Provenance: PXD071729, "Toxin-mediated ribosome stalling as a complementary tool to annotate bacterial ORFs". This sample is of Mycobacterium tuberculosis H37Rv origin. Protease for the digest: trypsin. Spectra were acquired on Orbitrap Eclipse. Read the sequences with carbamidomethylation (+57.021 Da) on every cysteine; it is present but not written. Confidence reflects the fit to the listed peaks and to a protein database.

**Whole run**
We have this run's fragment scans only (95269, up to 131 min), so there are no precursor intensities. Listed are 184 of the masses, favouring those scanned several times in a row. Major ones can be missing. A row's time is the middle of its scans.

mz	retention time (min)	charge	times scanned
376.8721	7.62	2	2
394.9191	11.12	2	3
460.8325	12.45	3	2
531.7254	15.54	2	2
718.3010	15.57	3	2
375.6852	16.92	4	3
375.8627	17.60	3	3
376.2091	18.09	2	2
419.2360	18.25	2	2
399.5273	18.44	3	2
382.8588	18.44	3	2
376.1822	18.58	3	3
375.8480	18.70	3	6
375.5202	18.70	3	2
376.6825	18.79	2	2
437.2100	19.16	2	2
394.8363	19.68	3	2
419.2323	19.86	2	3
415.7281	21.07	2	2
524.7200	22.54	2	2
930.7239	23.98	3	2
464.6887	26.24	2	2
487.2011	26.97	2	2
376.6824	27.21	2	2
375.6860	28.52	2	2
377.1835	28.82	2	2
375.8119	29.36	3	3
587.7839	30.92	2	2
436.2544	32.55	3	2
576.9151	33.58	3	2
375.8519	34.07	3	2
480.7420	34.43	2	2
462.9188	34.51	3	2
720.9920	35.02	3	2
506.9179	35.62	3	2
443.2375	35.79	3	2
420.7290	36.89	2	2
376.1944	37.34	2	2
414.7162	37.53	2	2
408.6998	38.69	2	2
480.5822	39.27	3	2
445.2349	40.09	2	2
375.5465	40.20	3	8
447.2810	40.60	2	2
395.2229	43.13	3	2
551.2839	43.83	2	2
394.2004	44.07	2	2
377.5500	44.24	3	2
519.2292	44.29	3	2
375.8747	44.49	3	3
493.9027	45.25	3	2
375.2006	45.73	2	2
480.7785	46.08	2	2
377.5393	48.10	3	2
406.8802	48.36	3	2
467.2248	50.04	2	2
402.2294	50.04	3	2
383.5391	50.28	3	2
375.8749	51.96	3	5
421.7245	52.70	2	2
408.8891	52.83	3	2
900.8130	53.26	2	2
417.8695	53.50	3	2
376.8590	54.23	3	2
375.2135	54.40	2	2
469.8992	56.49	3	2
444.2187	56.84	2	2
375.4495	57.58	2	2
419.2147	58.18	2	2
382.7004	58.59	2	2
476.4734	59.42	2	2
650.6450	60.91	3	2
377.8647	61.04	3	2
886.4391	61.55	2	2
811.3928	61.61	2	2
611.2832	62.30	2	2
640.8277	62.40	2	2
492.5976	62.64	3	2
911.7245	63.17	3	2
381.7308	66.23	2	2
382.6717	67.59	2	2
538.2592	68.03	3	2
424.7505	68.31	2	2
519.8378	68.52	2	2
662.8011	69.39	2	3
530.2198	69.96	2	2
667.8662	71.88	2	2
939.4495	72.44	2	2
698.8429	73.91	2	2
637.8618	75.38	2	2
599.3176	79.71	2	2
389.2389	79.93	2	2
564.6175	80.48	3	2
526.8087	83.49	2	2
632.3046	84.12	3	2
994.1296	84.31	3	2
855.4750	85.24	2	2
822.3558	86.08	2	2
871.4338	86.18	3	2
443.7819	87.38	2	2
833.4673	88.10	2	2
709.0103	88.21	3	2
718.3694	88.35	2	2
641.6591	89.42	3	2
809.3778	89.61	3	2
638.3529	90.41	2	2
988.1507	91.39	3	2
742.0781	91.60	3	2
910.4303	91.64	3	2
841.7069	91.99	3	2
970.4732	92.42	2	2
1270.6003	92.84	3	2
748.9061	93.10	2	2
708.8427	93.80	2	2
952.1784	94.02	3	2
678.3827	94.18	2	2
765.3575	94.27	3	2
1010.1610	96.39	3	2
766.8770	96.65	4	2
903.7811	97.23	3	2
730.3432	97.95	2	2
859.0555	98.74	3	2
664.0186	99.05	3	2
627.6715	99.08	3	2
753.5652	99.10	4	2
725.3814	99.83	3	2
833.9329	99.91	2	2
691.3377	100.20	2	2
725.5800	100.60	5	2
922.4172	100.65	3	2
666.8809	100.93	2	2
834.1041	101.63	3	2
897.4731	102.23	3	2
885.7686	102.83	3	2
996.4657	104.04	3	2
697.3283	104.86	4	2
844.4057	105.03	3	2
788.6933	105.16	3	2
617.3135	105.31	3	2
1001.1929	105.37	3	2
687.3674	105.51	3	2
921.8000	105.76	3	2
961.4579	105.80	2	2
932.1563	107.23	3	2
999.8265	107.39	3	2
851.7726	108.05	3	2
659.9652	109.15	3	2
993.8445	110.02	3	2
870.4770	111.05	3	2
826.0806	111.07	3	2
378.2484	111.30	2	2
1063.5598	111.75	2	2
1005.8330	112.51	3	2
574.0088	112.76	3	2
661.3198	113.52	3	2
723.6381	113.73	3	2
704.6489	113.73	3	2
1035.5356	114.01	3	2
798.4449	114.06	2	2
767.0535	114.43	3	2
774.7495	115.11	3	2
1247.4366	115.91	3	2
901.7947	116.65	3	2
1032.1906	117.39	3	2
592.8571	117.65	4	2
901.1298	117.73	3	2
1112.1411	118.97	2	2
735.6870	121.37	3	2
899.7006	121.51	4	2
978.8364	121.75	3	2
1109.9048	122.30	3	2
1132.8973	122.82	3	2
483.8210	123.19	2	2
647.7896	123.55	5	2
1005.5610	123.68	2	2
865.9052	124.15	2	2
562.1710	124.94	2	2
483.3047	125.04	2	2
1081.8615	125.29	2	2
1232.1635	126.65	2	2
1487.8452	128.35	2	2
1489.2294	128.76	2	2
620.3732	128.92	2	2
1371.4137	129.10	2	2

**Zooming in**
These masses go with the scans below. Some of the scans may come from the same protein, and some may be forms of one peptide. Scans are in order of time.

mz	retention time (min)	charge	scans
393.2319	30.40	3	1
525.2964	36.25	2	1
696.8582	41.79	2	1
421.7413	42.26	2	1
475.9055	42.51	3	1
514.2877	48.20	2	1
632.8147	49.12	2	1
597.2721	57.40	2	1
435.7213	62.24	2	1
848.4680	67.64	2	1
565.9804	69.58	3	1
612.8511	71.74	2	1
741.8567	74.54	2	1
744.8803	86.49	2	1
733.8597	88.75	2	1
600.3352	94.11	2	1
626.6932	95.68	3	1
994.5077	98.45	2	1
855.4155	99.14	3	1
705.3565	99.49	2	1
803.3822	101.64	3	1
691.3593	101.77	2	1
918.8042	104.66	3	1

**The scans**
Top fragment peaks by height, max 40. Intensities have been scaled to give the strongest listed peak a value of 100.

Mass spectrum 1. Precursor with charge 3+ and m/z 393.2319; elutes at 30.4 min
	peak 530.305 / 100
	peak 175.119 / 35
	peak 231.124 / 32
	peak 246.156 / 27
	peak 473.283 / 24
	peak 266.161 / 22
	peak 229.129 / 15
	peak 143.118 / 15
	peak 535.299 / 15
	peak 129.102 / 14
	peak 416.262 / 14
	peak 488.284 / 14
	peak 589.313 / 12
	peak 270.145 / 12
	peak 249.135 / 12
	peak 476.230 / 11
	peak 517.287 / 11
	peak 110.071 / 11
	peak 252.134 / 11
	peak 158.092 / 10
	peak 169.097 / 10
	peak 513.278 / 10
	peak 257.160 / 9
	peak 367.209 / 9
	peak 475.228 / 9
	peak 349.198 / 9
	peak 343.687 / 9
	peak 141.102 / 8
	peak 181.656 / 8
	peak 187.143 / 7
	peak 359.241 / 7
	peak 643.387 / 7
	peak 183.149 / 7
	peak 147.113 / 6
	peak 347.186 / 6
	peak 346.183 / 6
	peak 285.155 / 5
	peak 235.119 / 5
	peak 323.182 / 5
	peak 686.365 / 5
Peaks accounted for:
y1: 175.119
y2: 246.156
y3: 359.241
y4: 416.262
y5: 473.283
y6: 530.305
y7: 643.387
b2: 266.161
b5: 535.299
y1-NH3: 158.092
y2-NH3: 229.129
y6-NH3: 513.278
b2-NH3: 249.135
b3-NH3: 346.183
b5-H2O: 517.287
internal PA-CO: 141.102
internal PA: 169.097
internal HP: 235.119
internal PAT-H2O: 252.134
internal PAT: 270.145
internal IGGG: 285.155
Imm-H: 110.071
Top candidate: KHPATIGGGIAR (prob. 99%)
Protein: Probable diacyglycerol O-acyltransferase tgs2 (tgs2, P9WKC7)

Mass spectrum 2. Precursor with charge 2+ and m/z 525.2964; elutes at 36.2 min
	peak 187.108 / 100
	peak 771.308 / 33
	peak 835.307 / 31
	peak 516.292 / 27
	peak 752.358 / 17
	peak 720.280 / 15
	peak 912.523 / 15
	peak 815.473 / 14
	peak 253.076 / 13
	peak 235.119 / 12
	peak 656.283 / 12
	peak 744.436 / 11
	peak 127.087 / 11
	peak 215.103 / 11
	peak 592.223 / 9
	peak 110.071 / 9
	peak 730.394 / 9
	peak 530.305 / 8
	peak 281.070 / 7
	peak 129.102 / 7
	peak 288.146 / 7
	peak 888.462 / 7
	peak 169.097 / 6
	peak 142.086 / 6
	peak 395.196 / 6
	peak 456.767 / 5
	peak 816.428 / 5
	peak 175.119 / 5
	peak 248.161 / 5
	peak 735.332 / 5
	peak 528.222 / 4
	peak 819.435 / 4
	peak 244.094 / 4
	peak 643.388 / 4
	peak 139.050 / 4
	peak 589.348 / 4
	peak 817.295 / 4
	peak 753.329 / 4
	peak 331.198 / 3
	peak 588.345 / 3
Against scan 1, this peptide measures about 128.10 Da lighter. The peaks in common include scan 1's y1, y6 and y7.
Peaks accounted for:
y1: 175.119
y6: 530.305
y7: 643.388
y8: 744.436
y9: 815.473
y10: 912.523
y10^2+: 456.767
b2: 235.119
b3-H2O: 288.146
p-H2O^2+: 516.292
Imm-H: 110.071
Top candidate: HPATIGGGIAR (prob. 99%)
Protein: Probable diacyglycerol O-acyltransferase tgs2 (tgs2, P9WKC7)

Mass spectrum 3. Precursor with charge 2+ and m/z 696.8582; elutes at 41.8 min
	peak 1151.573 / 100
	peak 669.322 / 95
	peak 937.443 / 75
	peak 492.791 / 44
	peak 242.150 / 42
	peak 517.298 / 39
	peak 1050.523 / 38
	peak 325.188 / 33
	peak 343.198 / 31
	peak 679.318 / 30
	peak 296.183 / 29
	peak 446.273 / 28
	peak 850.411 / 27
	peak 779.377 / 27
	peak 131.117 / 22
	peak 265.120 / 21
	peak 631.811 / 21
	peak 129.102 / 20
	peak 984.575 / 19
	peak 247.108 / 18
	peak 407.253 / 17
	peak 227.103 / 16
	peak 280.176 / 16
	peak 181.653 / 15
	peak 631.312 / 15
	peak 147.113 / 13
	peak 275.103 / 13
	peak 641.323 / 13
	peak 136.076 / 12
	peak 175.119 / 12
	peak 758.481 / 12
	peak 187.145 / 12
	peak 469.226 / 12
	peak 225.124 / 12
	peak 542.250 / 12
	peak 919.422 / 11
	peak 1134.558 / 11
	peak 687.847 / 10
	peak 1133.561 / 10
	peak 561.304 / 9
Peaks accounted for:
y1: 147.113
y4: 446.273
y5: 561.304
y7: 779.377
y8: 850.411
y9: 937.443
y9^2+: 469.226
y10: 1050.523
y11: 1151.573
b2: 242.150
b3: 343.198
y1-H2O: 129.102
y9-H2O: 919.422
y11-H2O: 1133.561
y11-NH3: 1134.558
y12-H2O^2+: 631.312
y12-NH3^2+: 631.811
b2-NH3: 225.124
b3-H2O: 325.188
Top candidate: IQTISASMDGNKK (prob. 99%)
Protein: Probable diacyglycerol O-acyltransferase tgs2 (tgs2, P9WKC7)

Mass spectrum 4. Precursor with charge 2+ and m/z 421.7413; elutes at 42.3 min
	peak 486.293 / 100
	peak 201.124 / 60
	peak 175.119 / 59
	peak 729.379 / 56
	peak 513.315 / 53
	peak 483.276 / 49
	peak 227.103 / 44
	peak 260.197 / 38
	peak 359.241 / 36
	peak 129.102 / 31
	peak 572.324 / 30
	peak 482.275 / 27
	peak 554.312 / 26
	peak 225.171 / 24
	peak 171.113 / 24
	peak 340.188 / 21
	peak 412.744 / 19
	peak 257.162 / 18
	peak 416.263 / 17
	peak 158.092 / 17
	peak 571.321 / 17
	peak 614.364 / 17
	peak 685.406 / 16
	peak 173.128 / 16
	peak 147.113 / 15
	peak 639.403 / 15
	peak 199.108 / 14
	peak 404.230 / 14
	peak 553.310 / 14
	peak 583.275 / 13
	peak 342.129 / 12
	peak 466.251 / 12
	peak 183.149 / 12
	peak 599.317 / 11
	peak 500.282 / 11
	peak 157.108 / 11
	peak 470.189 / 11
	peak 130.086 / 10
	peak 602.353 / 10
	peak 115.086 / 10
Peaks accounted for:
y1: 175.119
y4: 416.263
y5: 513.315
y5^2+: 257.162
y6: 614.364
y1-H2O: 157.108
y1-NH3: 158.092
a2: 201.124
Top candidate: DITPAAVR (prob. 75%); or other (prob. 25%)
Protein: Putative prophage phiRv2 integrase (Rv2659c, P9WMB3), if the peptide is right
Likely also present: RLPDALR/2 at m/z 420.76, with y3 359.241, b4 482.275, b5 553.310, y5 571.321

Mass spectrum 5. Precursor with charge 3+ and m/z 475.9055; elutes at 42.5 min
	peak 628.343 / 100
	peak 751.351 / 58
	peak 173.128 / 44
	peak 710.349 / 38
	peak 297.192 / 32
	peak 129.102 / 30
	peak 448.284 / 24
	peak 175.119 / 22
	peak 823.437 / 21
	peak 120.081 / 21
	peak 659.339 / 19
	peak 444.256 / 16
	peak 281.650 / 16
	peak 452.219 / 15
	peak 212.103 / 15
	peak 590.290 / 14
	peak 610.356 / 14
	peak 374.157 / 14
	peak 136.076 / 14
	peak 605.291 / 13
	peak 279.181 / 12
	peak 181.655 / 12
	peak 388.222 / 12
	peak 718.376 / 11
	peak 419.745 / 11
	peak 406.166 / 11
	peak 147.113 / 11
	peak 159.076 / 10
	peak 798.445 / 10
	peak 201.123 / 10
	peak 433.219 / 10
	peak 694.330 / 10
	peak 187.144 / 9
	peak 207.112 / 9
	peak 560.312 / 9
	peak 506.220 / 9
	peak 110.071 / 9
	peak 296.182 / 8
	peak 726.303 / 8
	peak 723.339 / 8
Peaks accounted for:
y1: 147.113
y4: 452.219
y7: 723.339
b3: 406.166
b5: 590.290
y1-H2O: 129.102
y4-CH4SO: 388.222
y7-CH4SO: 659.339
Imm-H: 110.071
Top candidate: MHHALIDGVSAM(+15.99)K (prob. 90%)
Protein: Probable diacyglycerol O-acyltransferase tgs2 (tgs2, P9WKC7)

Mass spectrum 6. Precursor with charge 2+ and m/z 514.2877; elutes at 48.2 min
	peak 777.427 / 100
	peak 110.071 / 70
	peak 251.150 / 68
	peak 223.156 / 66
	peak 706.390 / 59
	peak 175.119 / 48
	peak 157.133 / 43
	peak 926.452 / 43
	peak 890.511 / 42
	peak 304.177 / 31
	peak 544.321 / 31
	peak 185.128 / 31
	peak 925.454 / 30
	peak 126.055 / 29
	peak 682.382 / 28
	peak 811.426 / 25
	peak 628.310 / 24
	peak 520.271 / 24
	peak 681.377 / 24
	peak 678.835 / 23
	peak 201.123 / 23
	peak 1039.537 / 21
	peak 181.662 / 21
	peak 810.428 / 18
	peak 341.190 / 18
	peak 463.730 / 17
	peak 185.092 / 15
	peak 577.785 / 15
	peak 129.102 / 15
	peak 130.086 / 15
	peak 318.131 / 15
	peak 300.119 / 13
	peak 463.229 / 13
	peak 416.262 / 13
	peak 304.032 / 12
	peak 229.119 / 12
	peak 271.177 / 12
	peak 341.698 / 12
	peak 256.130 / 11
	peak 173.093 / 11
Peaks accounted for:
y1: 175.119
y6: 706.390
y7: 777.427
y8: 890.511
b2: 251.150
b3-H2O: 304.177
a2: 223.156
internal PS: 185.092
internal APS: 256.130
Imm-H: 110.071
Top candidate: HLAPSALYR (prob. 99%)
Protein: Putative prophage phiRv2 integrase (Rv2659c, P9WMB3)
Likely also present: LATTDIDEHQQLR/3 at m/z 513.93, with b2 185.128, y3 416.262, y4 544.321, y5 681.377, y6 810.428, y7 925.454

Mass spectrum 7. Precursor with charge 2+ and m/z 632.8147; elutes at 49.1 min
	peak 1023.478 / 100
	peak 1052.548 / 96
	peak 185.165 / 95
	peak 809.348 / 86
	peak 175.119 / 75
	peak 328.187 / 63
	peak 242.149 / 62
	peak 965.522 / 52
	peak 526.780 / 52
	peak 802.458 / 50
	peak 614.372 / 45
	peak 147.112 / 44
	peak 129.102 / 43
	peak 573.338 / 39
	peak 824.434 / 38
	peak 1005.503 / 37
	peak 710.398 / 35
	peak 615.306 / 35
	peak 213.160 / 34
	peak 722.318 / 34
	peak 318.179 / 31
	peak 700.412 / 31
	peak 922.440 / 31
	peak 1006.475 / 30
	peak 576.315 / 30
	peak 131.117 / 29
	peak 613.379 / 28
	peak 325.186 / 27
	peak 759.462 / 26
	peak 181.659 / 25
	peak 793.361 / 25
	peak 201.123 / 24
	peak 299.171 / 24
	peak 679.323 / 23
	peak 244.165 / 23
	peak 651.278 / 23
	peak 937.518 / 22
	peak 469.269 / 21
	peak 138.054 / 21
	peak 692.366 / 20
Against scan 3, this peptide measures about 128.09 Da lighter. Shared peaks include that scan's b2 and y1. Shifted by that mass: scan 3's y4 to 318.179 (y3 here), y7 to 651.278 (y6 here), y8 to 722.318 (y7 here), y9 to 809.348 (y8 here), y10 to 922.440 (y9 here).
Peaks accounted for:
y1: 147.112
y3: 318.179
y6: 651.278
y7: 722.318
y8: 809.348
y9: 922.440
y10: 1023.478
b2: 242.149
y1-H2O: 129.102
b3-H2O: 325.186
Top candidate: IQTISASMDGNK (prob. 99%)
Protein: Probable diacyglycerol O-acyltransferase tgs2 (tgs2, P9WKC7)
Likely also present: LVDLNHAQNIK/2 at m/z 632.85, with b2 213.160, b3 328.187, y5 573.338, y6 710.398, y7 824.434, y8 937.518, y9 1052.548

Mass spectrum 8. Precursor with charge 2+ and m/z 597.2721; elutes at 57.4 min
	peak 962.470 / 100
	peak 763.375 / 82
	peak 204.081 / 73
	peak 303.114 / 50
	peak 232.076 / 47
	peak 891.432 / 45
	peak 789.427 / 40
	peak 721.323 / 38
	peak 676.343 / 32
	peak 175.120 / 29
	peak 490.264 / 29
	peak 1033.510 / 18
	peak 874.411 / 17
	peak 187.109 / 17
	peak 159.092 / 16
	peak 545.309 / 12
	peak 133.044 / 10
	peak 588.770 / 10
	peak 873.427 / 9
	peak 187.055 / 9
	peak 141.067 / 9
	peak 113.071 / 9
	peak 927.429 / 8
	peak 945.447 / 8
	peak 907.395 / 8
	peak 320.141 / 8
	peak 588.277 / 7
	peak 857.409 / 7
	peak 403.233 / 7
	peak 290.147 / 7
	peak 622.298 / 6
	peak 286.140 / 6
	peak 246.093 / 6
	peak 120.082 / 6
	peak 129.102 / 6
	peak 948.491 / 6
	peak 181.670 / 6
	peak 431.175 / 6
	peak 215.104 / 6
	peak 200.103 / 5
Peaks accounted for:
y1: 175.120
y2: 290.147
y3: 403.233
y4: 490.264
y5: 676.343
y6: 763.375
y7: 891.432
y8: 962.470
y9: 1033.510
b2: 232.076
b3: 303.114
b4: 431.175
y7-H2O: 873.427
y7-NH3: 874.411
y8-NH3: 945.447
a1: 133.044
a2: 204.081
internal AQ: 200.103
Imm-W: 159.092
Top candidate: CAAQSWSLDR (prob. 99%)
Protein: Probable diacyglycerol O-acyltransferase tgs2 (tgs2, P9WKC7)

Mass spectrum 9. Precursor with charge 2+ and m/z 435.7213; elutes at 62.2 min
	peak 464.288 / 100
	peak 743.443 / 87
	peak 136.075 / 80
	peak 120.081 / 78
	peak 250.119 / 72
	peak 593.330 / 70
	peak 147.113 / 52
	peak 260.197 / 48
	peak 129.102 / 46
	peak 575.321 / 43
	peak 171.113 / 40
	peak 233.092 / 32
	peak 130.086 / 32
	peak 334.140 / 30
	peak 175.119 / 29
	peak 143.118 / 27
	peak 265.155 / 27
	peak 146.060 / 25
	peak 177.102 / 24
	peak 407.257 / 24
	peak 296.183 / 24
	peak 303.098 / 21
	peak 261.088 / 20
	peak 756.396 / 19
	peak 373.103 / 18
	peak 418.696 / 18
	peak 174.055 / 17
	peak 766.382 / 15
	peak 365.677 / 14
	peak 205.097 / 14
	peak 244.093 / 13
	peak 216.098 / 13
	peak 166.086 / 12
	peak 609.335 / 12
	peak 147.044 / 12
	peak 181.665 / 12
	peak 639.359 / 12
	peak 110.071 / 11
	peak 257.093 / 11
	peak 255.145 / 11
Peaks accounted for:
y1: 147.113
y2: 260.197
y4: 464.288
y5: 593.330
y6: 756.396
y1-H2O: 129.102
y1-NH3: 130.086
y5-H2O: 575.321
b2-NH3: 261.088
a2: 250.119
internal GF-CO: 177.102
internal GF: 205.097
internal EGF: 334.140
Imm-F: 120.081
Imm-Y: 136.075
Top candidate: NYEGFLK (prob. 99%)
Protein: Protein translocase subunit SecY (secY, P9WGN3)

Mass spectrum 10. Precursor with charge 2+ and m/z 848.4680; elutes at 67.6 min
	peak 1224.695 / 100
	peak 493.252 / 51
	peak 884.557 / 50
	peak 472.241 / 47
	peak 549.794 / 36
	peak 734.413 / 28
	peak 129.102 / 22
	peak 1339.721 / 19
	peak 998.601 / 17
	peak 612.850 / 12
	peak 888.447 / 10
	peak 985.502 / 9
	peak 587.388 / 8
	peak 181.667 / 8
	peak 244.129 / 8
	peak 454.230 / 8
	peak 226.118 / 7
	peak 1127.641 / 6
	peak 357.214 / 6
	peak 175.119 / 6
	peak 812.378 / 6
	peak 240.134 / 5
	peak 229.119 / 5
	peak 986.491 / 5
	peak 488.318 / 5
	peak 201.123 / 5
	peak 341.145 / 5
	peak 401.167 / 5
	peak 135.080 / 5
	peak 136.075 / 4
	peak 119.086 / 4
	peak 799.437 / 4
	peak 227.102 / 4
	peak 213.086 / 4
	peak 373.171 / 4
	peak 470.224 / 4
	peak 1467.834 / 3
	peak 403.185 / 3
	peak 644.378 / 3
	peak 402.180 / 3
Peaks accounted for:
y1: 175.119
y4: 488.318
y5: 587.388
y8: 884.557
y9: 998.601
y10: 1127.641
y11: 1224.695
y11^2+: 612.850
y12: 1339.721
y13^2+: 734.413
b2: 229.119
b3: 357.214
b4: 472.241
b7: 812.378
b4-H2O: 454.230
a2: 201.123
internal DP: 213.086
internal PE: 227.102
internal KD: 244.129
internal PEN: 341.145
internal EKD: 373.171
internal EKDP: 470.224
Top candidate: VEKDPENPTVVLTVR (prob. 99%)
Protein: DNA-binding response regulator MtrA (mtrA, P9WGM7)

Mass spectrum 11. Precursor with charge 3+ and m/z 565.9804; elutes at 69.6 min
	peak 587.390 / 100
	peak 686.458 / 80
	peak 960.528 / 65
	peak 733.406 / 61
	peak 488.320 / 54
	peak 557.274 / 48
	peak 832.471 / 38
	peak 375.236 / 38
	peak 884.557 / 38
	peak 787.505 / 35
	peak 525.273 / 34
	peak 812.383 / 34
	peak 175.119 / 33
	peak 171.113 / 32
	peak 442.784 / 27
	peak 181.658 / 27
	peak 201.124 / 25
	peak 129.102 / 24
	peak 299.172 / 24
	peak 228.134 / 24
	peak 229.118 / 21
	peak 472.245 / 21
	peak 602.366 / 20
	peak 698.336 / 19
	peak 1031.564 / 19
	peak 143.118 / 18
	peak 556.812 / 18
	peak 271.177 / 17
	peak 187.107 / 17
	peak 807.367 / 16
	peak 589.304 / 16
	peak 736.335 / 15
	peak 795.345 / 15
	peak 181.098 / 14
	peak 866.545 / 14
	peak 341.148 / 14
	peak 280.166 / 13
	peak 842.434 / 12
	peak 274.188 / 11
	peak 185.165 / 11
Same neutral mass as scan 10, at another charge, but 2 min later. Shared peaks include that scan's b2, b4, b7, y1, y4, y5 and y8.
Peaks accounted for:
y1: 175.119
y2: 274.188
y3: 375.236
y4: 488.320
y5: 587.390
y6: 686.458
y7: 787.505
y8: 884.557
y8^2+: 442.784
b2: 229.118
b4: 472.245
b6: 698.336
b7: 812.383
y8-H2O: 866.545
a2: 201.124
internal PEN: 341.148
Top candidate: VEKDPENPTVVLTVR (prob. 99%)
Protein: DNA-binding response regulator MtrA (mtrA, P9WGM7)

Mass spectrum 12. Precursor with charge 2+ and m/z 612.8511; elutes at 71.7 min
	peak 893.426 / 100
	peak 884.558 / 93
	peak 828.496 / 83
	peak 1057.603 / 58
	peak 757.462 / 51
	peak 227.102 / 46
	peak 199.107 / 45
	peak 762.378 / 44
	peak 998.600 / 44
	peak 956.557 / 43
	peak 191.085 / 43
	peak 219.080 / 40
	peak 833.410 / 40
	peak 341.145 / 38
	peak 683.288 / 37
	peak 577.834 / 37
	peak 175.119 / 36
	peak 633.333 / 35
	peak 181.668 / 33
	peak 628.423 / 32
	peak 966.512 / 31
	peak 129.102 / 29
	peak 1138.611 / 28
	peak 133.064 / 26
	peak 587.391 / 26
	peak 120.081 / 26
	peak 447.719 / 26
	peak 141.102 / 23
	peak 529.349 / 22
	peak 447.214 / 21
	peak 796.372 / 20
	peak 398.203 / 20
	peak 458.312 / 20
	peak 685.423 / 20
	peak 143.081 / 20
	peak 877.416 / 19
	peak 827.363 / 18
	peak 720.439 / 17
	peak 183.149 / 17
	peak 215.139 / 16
Against scan 11, the neutral mass is about 471.23 Da lighter. Recurring here: scan 11's y1, y5 and y8. Shifted by that mass: scan 11's b6 to 227.102 (b2 here), b7 to 341.145 (b3 here).
Peaks accounted for:
y1: 175.119
y5: 587.391
y8: 884.558
y9: 998.600
b2: 227.102
b3: 341.145
a2: 199.107
Top candidate: PENPTVVLTVR (prob. 75%); or other (prob. 25%)
Protein: DNA-binding response regulator MtrA (mtrA, P9WGM7), if the peptide is right

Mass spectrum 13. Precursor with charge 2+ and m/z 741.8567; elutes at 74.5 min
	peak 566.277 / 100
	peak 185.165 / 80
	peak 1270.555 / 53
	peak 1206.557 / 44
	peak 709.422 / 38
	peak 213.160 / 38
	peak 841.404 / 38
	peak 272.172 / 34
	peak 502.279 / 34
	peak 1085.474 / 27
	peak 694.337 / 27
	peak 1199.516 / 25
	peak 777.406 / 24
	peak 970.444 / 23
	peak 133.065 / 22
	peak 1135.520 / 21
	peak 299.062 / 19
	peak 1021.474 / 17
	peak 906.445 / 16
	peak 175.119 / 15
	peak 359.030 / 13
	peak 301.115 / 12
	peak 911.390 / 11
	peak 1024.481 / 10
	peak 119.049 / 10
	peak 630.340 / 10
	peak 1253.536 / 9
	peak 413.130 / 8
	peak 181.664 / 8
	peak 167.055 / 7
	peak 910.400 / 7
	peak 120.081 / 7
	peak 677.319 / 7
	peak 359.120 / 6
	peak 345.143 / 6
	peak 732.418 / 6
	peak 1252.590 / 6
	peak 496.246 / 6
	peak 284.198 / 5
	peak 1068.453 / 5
Peaks accounted for:
y1: 175.119
y4: 566.277
y5: 694.337
y6: 841.404
y7: 970.444
y8: 1085.474
y9: 1199.516
y10: 1270.555
b2: 213.160
b3: 284.198
y4-CH4SO: 502.279
y5-CH4SO: 630.340
y6-CH4SO: 777.406
y7-CH4SO: 906.445
y8-CH4SO: 1021.474
y8-NH3: 1068.453
y9-CH4SO: 1135.520
y10-CH4SO: 1206.557
y10-NH3: 1253.536
b5-NH3: 496.246
a2: 185.165
internal AND: 301.115
internal NDE: 359.120
Imm-F: 120.081
Top candidate: LVANDEFQPM(+15.99)FR (prob. 99%)
Protein: Probable diacyglycerol O-acyltransferase tgs2 (tgs2, P9WKC7)

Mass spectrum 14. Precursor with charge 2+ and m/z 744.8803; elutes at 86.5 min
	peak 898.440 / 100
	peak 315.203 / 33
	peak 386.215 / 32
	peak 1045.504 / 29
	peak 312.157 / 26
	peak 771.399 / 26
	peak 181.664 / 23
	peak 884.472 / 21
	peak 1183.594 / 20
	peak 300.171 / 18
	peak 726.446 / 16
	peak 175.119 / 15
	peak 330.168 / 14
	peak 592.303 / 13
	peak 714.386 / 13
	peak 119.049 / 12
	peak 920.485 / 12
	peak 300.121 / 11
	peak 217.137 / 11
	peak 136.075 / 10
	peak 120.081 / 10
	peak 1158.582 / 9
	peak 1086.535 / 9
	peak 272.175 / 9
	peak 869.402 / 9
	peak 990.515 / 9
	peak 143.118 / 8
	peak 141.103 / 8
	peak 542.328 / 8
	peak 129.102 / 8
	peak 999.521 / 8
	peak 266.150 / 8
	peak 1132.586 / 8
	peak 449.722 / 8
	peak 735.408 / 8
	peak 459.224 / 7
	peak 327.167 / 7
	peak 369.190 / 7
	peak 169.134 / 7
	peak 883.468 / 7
Peaks accounted for:
y1: 175.119
y3: 386.215
y8: 898.440
y8^2+: 449.722
y9: 1045.504
y10: 1158.582
b3: 330.168
y3-NH3: 369.190
b3-H2O: 312.157
Imm-F: 120.081
Top candidate: ESLLFPSVNDPNR via the M+1 peak (prob. 90%)
Protein: Putative prophage phiRv2 integrase (Rv2659c, P9WMB3)

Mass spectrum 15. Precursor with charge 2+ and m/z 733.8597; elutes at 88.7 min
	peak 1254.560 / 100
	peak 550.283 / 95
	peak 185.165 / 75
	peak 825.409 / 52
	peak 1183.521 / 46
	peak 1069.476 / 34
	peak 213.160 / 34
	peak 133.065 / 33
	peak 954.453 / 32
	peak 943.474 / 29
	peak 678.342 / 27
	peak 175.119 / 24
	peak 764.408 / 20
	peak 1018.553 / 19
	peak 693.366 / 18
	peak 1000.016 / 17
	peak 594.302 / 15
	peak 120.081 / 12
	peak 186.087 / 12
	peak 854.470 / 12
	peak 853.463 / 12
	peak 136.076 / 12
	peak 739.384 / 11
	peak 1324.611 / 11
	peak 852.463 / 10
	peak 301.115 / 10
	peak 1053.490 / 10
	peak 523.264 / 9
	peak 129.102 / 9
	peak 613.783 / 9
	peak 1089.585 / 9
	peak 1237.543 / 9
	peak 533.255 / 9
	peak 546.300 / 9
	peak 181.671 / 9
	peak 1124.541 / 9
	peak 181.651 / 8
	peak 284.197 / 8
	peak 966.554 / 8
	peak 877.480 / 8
Against scan 13, the neutral mass is about 15.99 Da lighter. Shared peaks include that scan's b2, b3 and y1. Shifted by that mass: that scan's y4 to 550.283, y5 to 678.342, y6 to 825.409, y7 to 954.453, y8 to 1069.476.
Peaks accounted for:
y1: 175.119
y4: 550.283
y5: 678.342
y6: 825.409
y7: 954.453
y8: 1069.476
y9: 1183.521
y10: 1254.560
b2: 213.160
b3: 284.197
y4-NH3: 533.255
y10-NH3: 1237.543
a2: 185.165
internal AN: 186.087
internal AND: 301.115
Imm-F: 120.081
Top candidate: LVANDEFQPMFR (prob. 99%)
Protein: Probable diacyglycerol O-acyltransferase tgs2 (tgs2, P9WKC7)

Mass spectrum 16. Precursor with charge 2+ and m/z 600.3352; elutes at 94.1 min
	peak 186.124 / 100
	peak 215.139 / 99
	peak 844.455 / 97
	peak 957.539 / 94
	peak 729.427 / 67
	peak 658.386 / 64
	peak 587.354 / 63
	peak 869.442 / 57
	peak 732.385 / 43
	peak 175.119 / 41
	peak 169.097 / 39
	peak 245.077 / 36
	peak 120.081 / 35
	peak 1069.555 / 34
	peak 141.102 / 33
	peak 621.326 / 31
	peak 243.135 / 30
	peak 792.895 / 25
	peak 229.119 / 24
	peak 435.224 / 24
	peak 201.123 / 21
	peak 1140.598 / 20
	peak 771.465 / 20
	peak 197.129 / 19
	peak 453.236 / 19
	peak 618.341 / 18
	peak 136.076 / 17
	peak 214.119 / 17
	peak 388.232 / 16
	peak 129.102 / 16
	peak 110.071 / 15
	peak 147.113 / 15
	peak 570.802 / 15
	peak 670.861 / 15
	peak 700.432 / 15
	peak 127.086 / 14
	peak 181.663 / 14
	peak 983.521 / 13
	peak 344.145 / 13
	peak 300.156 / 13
Peaks accounted for:
y1: 175.119
y5: 587.354
y6: 658.386
y7: 729.427
y8: 844.455
y9: 957.539
b2: 243.135
b4-H2O: 453.236
a2: 215.139
internal LD-CO: 201.123
internal LD: 229.119
internal LDA: 300.156
Top candidate: EILDAAGELLR (prob. 99%)
Protein: HTH-type transcriptional repressor SmtB (smtB, P9WMI5)

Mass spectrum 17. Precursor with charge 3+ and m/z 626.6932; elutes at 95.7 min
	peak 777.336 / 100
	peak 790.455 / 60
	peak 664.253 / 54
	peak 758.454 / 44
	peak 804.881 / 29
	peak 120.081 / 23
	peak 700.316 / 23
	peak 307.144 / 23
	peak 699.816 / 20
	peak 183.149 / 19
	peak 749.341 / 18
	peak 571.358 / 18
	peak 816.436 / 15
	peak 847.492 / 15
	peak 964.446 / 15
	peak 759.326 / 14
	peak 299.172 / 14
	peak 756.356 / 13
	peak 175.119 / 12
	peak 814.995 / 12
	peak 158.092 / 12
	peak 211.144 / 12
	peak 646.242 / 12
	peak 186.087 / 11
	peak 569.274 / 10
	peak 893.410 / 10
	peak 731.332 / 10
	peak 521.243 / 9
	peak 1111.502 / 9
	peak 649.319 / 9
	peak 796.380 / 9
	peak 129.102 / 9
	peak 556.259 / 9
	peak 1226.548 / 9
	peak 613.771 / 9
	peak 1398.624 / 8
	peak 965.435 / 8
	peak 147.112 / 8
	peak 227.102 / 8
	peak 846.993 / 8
Peaks accounted for:
y1: 175.119
y5: 571.358
y14^2+: 790.455
y15^2+: 846.993
b2: 186.087
b3: 299.172
y14-CH4SO^2+: 758.454
y15-CH4SO^2+: 814.995
a2: 158.092
y15^2+ 13C: 847.492
Top candidate: NALPDRPLIAM(+15.99)VPVSLR (prob. 90%)
Protein: Probable diacyglycerol O-acyltransferase tgs2 (tgs2, P9WKC7)

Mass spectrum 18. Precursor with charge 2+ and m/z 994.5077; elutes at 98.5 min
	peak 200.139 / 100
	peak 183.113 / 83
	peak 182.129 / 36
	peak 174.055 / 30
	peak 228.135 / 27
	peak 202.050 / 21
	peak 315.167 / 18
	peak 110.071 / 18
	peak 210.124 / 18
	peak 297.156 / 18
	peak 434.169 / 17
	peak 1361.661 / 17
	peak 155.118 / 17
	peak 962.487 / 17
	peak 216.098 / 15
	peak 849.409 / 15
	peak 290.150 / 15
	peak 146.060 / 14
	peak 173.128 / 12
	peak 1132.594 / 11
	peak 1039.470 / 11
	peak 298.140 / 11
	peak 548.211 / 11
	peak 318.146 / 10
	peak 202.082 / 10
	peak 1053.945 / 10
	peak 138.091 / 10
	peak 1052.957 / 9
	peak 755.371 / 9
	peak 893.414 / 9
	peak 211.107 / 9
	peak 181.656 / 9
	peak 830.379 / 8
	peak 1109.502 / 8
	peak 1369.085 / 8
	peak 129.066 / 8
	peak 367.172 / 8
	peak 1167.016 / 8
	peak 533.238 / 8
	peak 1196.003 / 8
Peaks accounted for:
y8: 849.409
y9: 962.487
y11: 1132.594
y13: 1361.661
Top candidate: QAAGVTVNDAVLAMCAGALR (prob. 60%); or other (prob. 40%)
Protein: Probable diacyglycerol O-acyltransferase tgs2 (tgs2, P9WKC7), if the peptide is right

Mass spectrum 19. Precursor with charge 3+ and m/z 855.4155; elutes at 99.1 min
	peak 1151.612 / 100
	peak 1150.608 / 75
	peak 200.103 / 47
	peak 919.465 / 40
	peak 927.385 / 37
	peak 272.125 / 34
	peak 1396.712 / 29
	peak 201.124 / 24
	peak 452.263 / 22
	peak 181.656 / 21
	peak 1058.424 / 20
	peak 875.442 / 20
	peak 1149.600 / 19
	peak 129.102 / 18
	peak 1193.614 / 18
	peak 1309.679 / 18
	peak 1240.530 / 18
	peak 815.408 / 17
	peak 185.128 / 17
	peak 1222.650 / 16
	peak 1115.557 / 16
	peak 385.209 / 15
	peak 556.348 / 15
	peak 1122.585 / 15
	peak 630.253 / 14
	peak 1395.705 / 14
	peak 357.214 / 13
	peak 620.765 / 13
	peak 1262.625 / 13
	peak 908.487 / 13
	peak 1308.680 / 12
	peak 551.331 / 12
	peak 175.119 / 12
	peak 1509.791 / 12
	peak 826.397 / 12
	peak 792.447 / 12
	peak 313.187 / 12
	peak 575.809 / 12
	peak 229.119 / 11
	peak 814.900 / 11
Peaks accounted for:
y4: 452.263
y5: 551.331
y8: 908.487
y10: 1122.585
y11: 1193.614
y17^2+: 919.465
b5: 630.253
b8: 927.385
b9: 1058.424
y1-H2O: 129.102
y16-NH3^2+: 875.442
b11-H2O: 1240.530
b11-H2O^2+: 620.765
Top candidate: RNDDEPAEMLSIADVEIDVPAHK (prob. 90%)
Protein: DNA-binding response regulator MtrA (mtrA, P9WGM7)

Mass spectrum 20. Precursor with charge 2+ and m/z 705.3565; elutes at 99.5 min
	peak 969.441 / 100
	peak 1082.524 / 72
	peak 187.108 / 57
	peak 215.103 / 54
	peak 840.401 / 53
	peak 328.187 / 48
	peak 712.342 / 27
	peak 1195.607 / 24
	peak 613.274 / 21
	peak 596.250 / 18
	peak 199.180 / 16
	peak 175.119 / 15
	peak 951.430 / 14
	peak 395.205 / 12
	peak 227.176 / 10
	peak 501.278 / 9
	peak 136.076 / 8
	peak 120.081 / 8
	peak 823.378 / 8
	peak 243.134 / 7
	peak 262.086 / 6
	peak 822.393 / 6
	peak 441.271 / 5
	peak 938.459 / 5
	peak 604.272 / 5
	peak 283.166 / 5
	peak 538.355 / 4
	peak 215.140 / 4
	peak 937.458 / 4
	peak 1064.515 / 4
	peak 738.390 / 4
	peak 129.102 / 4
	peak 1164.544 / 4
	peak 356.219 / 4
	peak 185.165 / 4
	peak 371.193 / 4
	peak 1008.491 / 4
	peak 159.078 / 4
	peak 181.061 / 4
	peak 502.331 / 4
Peaks accounted for:
y1: 175.119
y3: 395.205
y4: 613.274
y5: 712.342
y6: 840.401
y7: 969.441
y8: 1082.524
y9: 1195.607
b2: 215.103
b3: 328.187
b4: 441.271
y4-NH3: 596.250
y6-NH3: 823.378
y7-H2O: 951.430
y8-H2O: 1064.515
a2: 187.108
internal LL-CO: 199.180
internal LE-CO: 215.140
internal LL: 227.176
internal LE: 243.134
internal LLE: 356.219
internal LEQ: 371.193
Imm-Y: 136.076
Top candidate: DVLLEQVW(+31.99)GYR (prob. 90%)
Protein: DNA-binding response regulator MtrA (mtrA, P9WGM7)

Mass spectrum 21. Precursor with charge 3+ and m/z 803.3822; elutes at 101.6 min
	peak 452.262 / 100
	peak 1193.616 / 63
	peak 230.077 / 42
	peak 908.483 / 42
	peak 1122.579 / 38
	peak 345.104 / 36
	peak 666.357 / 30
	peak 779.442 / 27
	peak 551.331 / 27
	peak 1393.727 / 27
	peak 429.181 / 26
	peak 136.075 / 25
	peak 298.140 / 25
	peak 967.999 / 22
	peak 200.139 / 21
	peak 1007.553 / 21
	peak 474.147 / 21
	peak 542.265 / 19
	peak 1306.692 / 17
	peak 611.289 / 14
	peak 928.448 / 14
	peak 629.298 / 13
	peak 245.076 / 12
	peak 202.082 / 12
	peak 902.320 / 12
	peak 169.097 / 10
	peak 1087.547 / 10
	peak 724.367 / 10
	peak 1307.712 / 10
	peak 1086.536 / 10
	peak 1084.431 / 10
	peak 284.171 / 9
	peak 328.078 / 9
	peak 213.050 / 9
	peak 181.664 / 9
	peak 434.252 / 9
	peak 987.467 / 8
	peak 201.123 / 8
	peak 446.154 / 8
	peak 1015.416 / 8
Compared with scan 19, the neutral mass is about 156.10 Da lighter. Shared peaks include that scan's y4, y5, y8, y10 and y11. Shifted by that mass: that scan's b5 to 474.147 (b4 here), b9 to 902.320 (b8 here).
Peaks accounted for:
y2: 284.171
y4: 452.262
y5: 551.331
y6: 666.357
y7: 779.442
y8: 908.483
y9: 1007.553
y10: 1122.579
y11: 1193.616
y12: 1306.692
y13: 1393.727
y18^2+: 967.999
b2: 230.077
b3: 345.104
b4: 474.147
b8: 902.320
y4-H2O: 434.252
b2-NH3: 213.050
b3-NH3: 328.078
b10-H2O: 1084.431
a2: 202.082
a4: 446.154
internal PA: 169.097
internal LS: 201.123
internal DE: 245.076
internal EPA: 298.140
internal PAEM: 429.181
internal PAEML: 542.265
internal PAEMLS: 629.298
Top candidate: NDDEPAEMLSIADVEIDVPAHK (prob. 99%)
Protein: DNA-binding response regulator MtrA (mtrA, P9WGM7)

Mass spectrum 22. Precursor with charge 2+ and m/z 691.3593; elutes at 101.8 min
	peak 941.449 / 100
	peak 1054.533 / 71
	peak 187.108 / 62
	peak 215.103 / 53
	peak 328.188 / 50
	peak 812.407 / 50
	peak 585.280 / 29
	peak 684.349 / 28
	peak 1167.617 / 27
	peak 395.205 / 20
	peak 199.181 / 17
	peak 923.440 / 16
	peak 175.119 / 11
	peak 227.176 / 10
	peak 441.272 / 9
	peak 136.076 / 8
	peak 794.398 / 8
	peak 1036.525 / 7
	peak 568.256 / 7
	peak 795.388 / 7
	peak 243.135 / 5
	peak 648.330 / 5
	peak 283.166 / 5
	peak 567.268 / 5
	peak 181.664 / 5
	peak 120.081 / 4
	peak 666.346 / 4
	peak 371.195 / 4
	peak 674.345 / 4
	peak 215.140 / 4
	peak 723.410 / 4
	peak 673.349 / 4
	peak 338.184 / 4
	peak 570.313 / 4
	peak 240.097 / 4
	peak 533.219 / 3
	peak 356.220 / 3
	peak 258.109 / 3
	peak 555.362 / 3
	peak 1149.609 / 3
Against scan 20, this peptide measures about 27.99 Da lighter. Recurring here: scan 20's b2, b3, b4, y1 and y3. Moved by the same mass: scan 20's y4 to 585.280, y5 to 684.349, y6 to 812.407, y7 to 941.449, y8 to 1054.533.
Peaks accounted for:
y1: 175.119
y2: 338.184
y3: 395.205
y4: 585.280
y5: 684.349
y6: 812.407
y7: 941.449
y8: 1054.533
y9: 1167.617
b2: 215.103
b3: 328.188
b4: 441.272
b5: 570.313
y4-H2O: 567.268
y4-NH3: 568.256
y6-NH3: 795.388
y7-H2O: 923.440
y8-H2O: 1036.525
y9-H2O: 1149.609
a2: 187.108
internal LL-CO: 199.181
internal LE-CO: 215.140
internal LL: 227.176
internal EQ-H2O: 240.097
internal LE: 243.135
internal EQ: 258.109
internal LLE: 356.220
internal LEQ: 371.195
Imm-Y: 136.076
Top candidate: DVLLEQVW(+3.99)GYR (prob. 90%)
Protein: DNA-binding response regulator MtrA (mtrA, P9WGM7)

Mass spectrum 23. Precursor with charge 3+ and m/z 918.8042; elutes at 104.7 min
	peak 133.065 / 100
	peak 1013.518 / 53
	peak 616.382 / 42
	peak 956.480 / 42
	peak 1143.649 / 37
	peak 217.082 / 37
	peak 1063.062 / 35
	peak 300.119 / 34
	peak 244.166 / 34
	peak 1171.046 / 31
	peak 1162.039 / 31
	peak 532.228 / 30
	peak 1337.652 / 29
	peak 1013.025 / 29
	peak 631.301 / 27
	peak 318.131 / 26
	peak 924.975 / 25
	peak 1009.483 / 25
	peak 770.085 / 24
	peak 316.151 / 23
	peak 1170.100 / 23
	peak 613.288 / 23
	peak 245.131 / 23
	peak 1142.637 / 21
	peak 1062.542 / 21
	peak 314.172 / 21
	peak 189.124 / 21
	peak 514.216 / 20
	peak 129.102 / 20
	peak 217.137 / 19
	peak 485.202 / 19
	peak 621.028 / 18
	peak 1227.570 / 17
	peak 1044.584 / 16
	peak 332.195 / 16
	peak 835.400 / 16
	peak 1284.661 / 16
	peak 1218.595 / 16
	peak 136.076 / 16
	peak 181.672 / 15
Peaks accounted for:
y2: 244.166
y5: 616.382
y17^2+: 956.480
y18^2+: 1013.025
b2: 217.082
b3: 318.131
b5: 532.228
b6: 631.301
y1-H2O: 129.102
b3-H2O: 300.119
b5-H2O: 514.216
b6-H2O: 613.288
internal VDV: 314.172
internal DTV: 316.151
Imm-Y: 136.076
Top candidate: TDTVDVVLGLESGADDYIM(+15.99)KPFKPK (prob. 90%)
Protein: DNA-binding response regulator MtrA (mtrA, P9WGM7)

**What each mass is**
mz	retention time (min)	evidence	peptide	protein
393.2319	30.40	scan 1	KHPATIGGGIAR	tgs2
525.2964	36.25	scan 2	HPATIGGGIAR	tgs2
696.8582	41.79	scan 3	IQTISASMDGNKK	tgs2
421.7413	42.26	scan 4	DITPAAVR (uncertain)	Rv2659c, if the peptide is right
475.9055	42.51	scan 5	MHHALIDGVSAM(+15.99)K	tgs2
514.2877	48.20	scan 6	HLAPSALYR	Rv2659c
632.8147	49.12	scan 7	IQTISASMDGNK	tgs2
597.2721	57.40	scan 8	CAAQSWSLDR	tgs2
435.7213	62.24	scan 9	NYEGFLK	secY
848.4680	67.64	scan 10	VEKDPENPTVVLTVR	mtrA
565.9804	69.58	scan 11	VEKDPENPTVVLTVR	mtrA
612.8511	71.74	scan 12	PENPTVVLTVR (uncertain)	mtrA, if the peptide is right
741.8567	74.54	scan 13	LVANDEFQPM(+15.99)FR	tgs2
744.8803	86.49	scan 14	ESLLFPSVNDPNR via the M+1 peak	Rv2659c
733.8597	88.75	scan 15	LVANDEFQPMFR	tgs2
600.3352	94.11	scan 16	EILDAAGELLR	smtB
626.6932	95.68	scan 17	NALPDRPLIAM(+15.99)VPVSLR	tgs2
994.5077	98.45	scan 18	QAAGVTVNDAVLAMCAGALR (uncertain)	tgs2, if the peptide is right
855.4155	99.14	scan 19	RNDDEPAEMLSIADVEIDVPAHK	mtrA
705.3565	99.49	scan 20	DVLLEQVW(+31.99)GYR	mtrA
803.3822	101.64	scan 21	NDDEPAEMLSIADVEIDVPAHK	mtrA
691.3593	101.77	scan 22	DVLLEQVW(+3.99)GYR	mtrA
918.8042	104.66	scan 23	TDTVDVVLGLESGADDYIM(+15.99)KPFKPK	mtrA

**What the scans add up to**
- Scans 1, 2, 3, 5, 7, 8, 13, 15 and 17: 8 peptides of Probable diacyglycerol O-acyltransferase tgs2 (tgs2, P9WKC7). These scans cover residues 47-70, 137-149, 237-246, 278-294 and 324-336 of its 454 residues. Scan 18 may belong here too.
- Scans 6 and 14: 2 peptides of Putative prophage phiRv2 integrase (Rv2659c, P9WMB3). These scans cover residues 278-299 of its 375 residues. Scan 4 may belong here too.
- Scans 10, 11, 19, 20, 21, 22 and 23: 5 peptides of DNA-binding response regulator MtrA (mtrA, P9WGM7). These scans cover residues 86-110, 122-144, 176-186 and 205-219 of its 228 residues. Scan 12 may belong here too.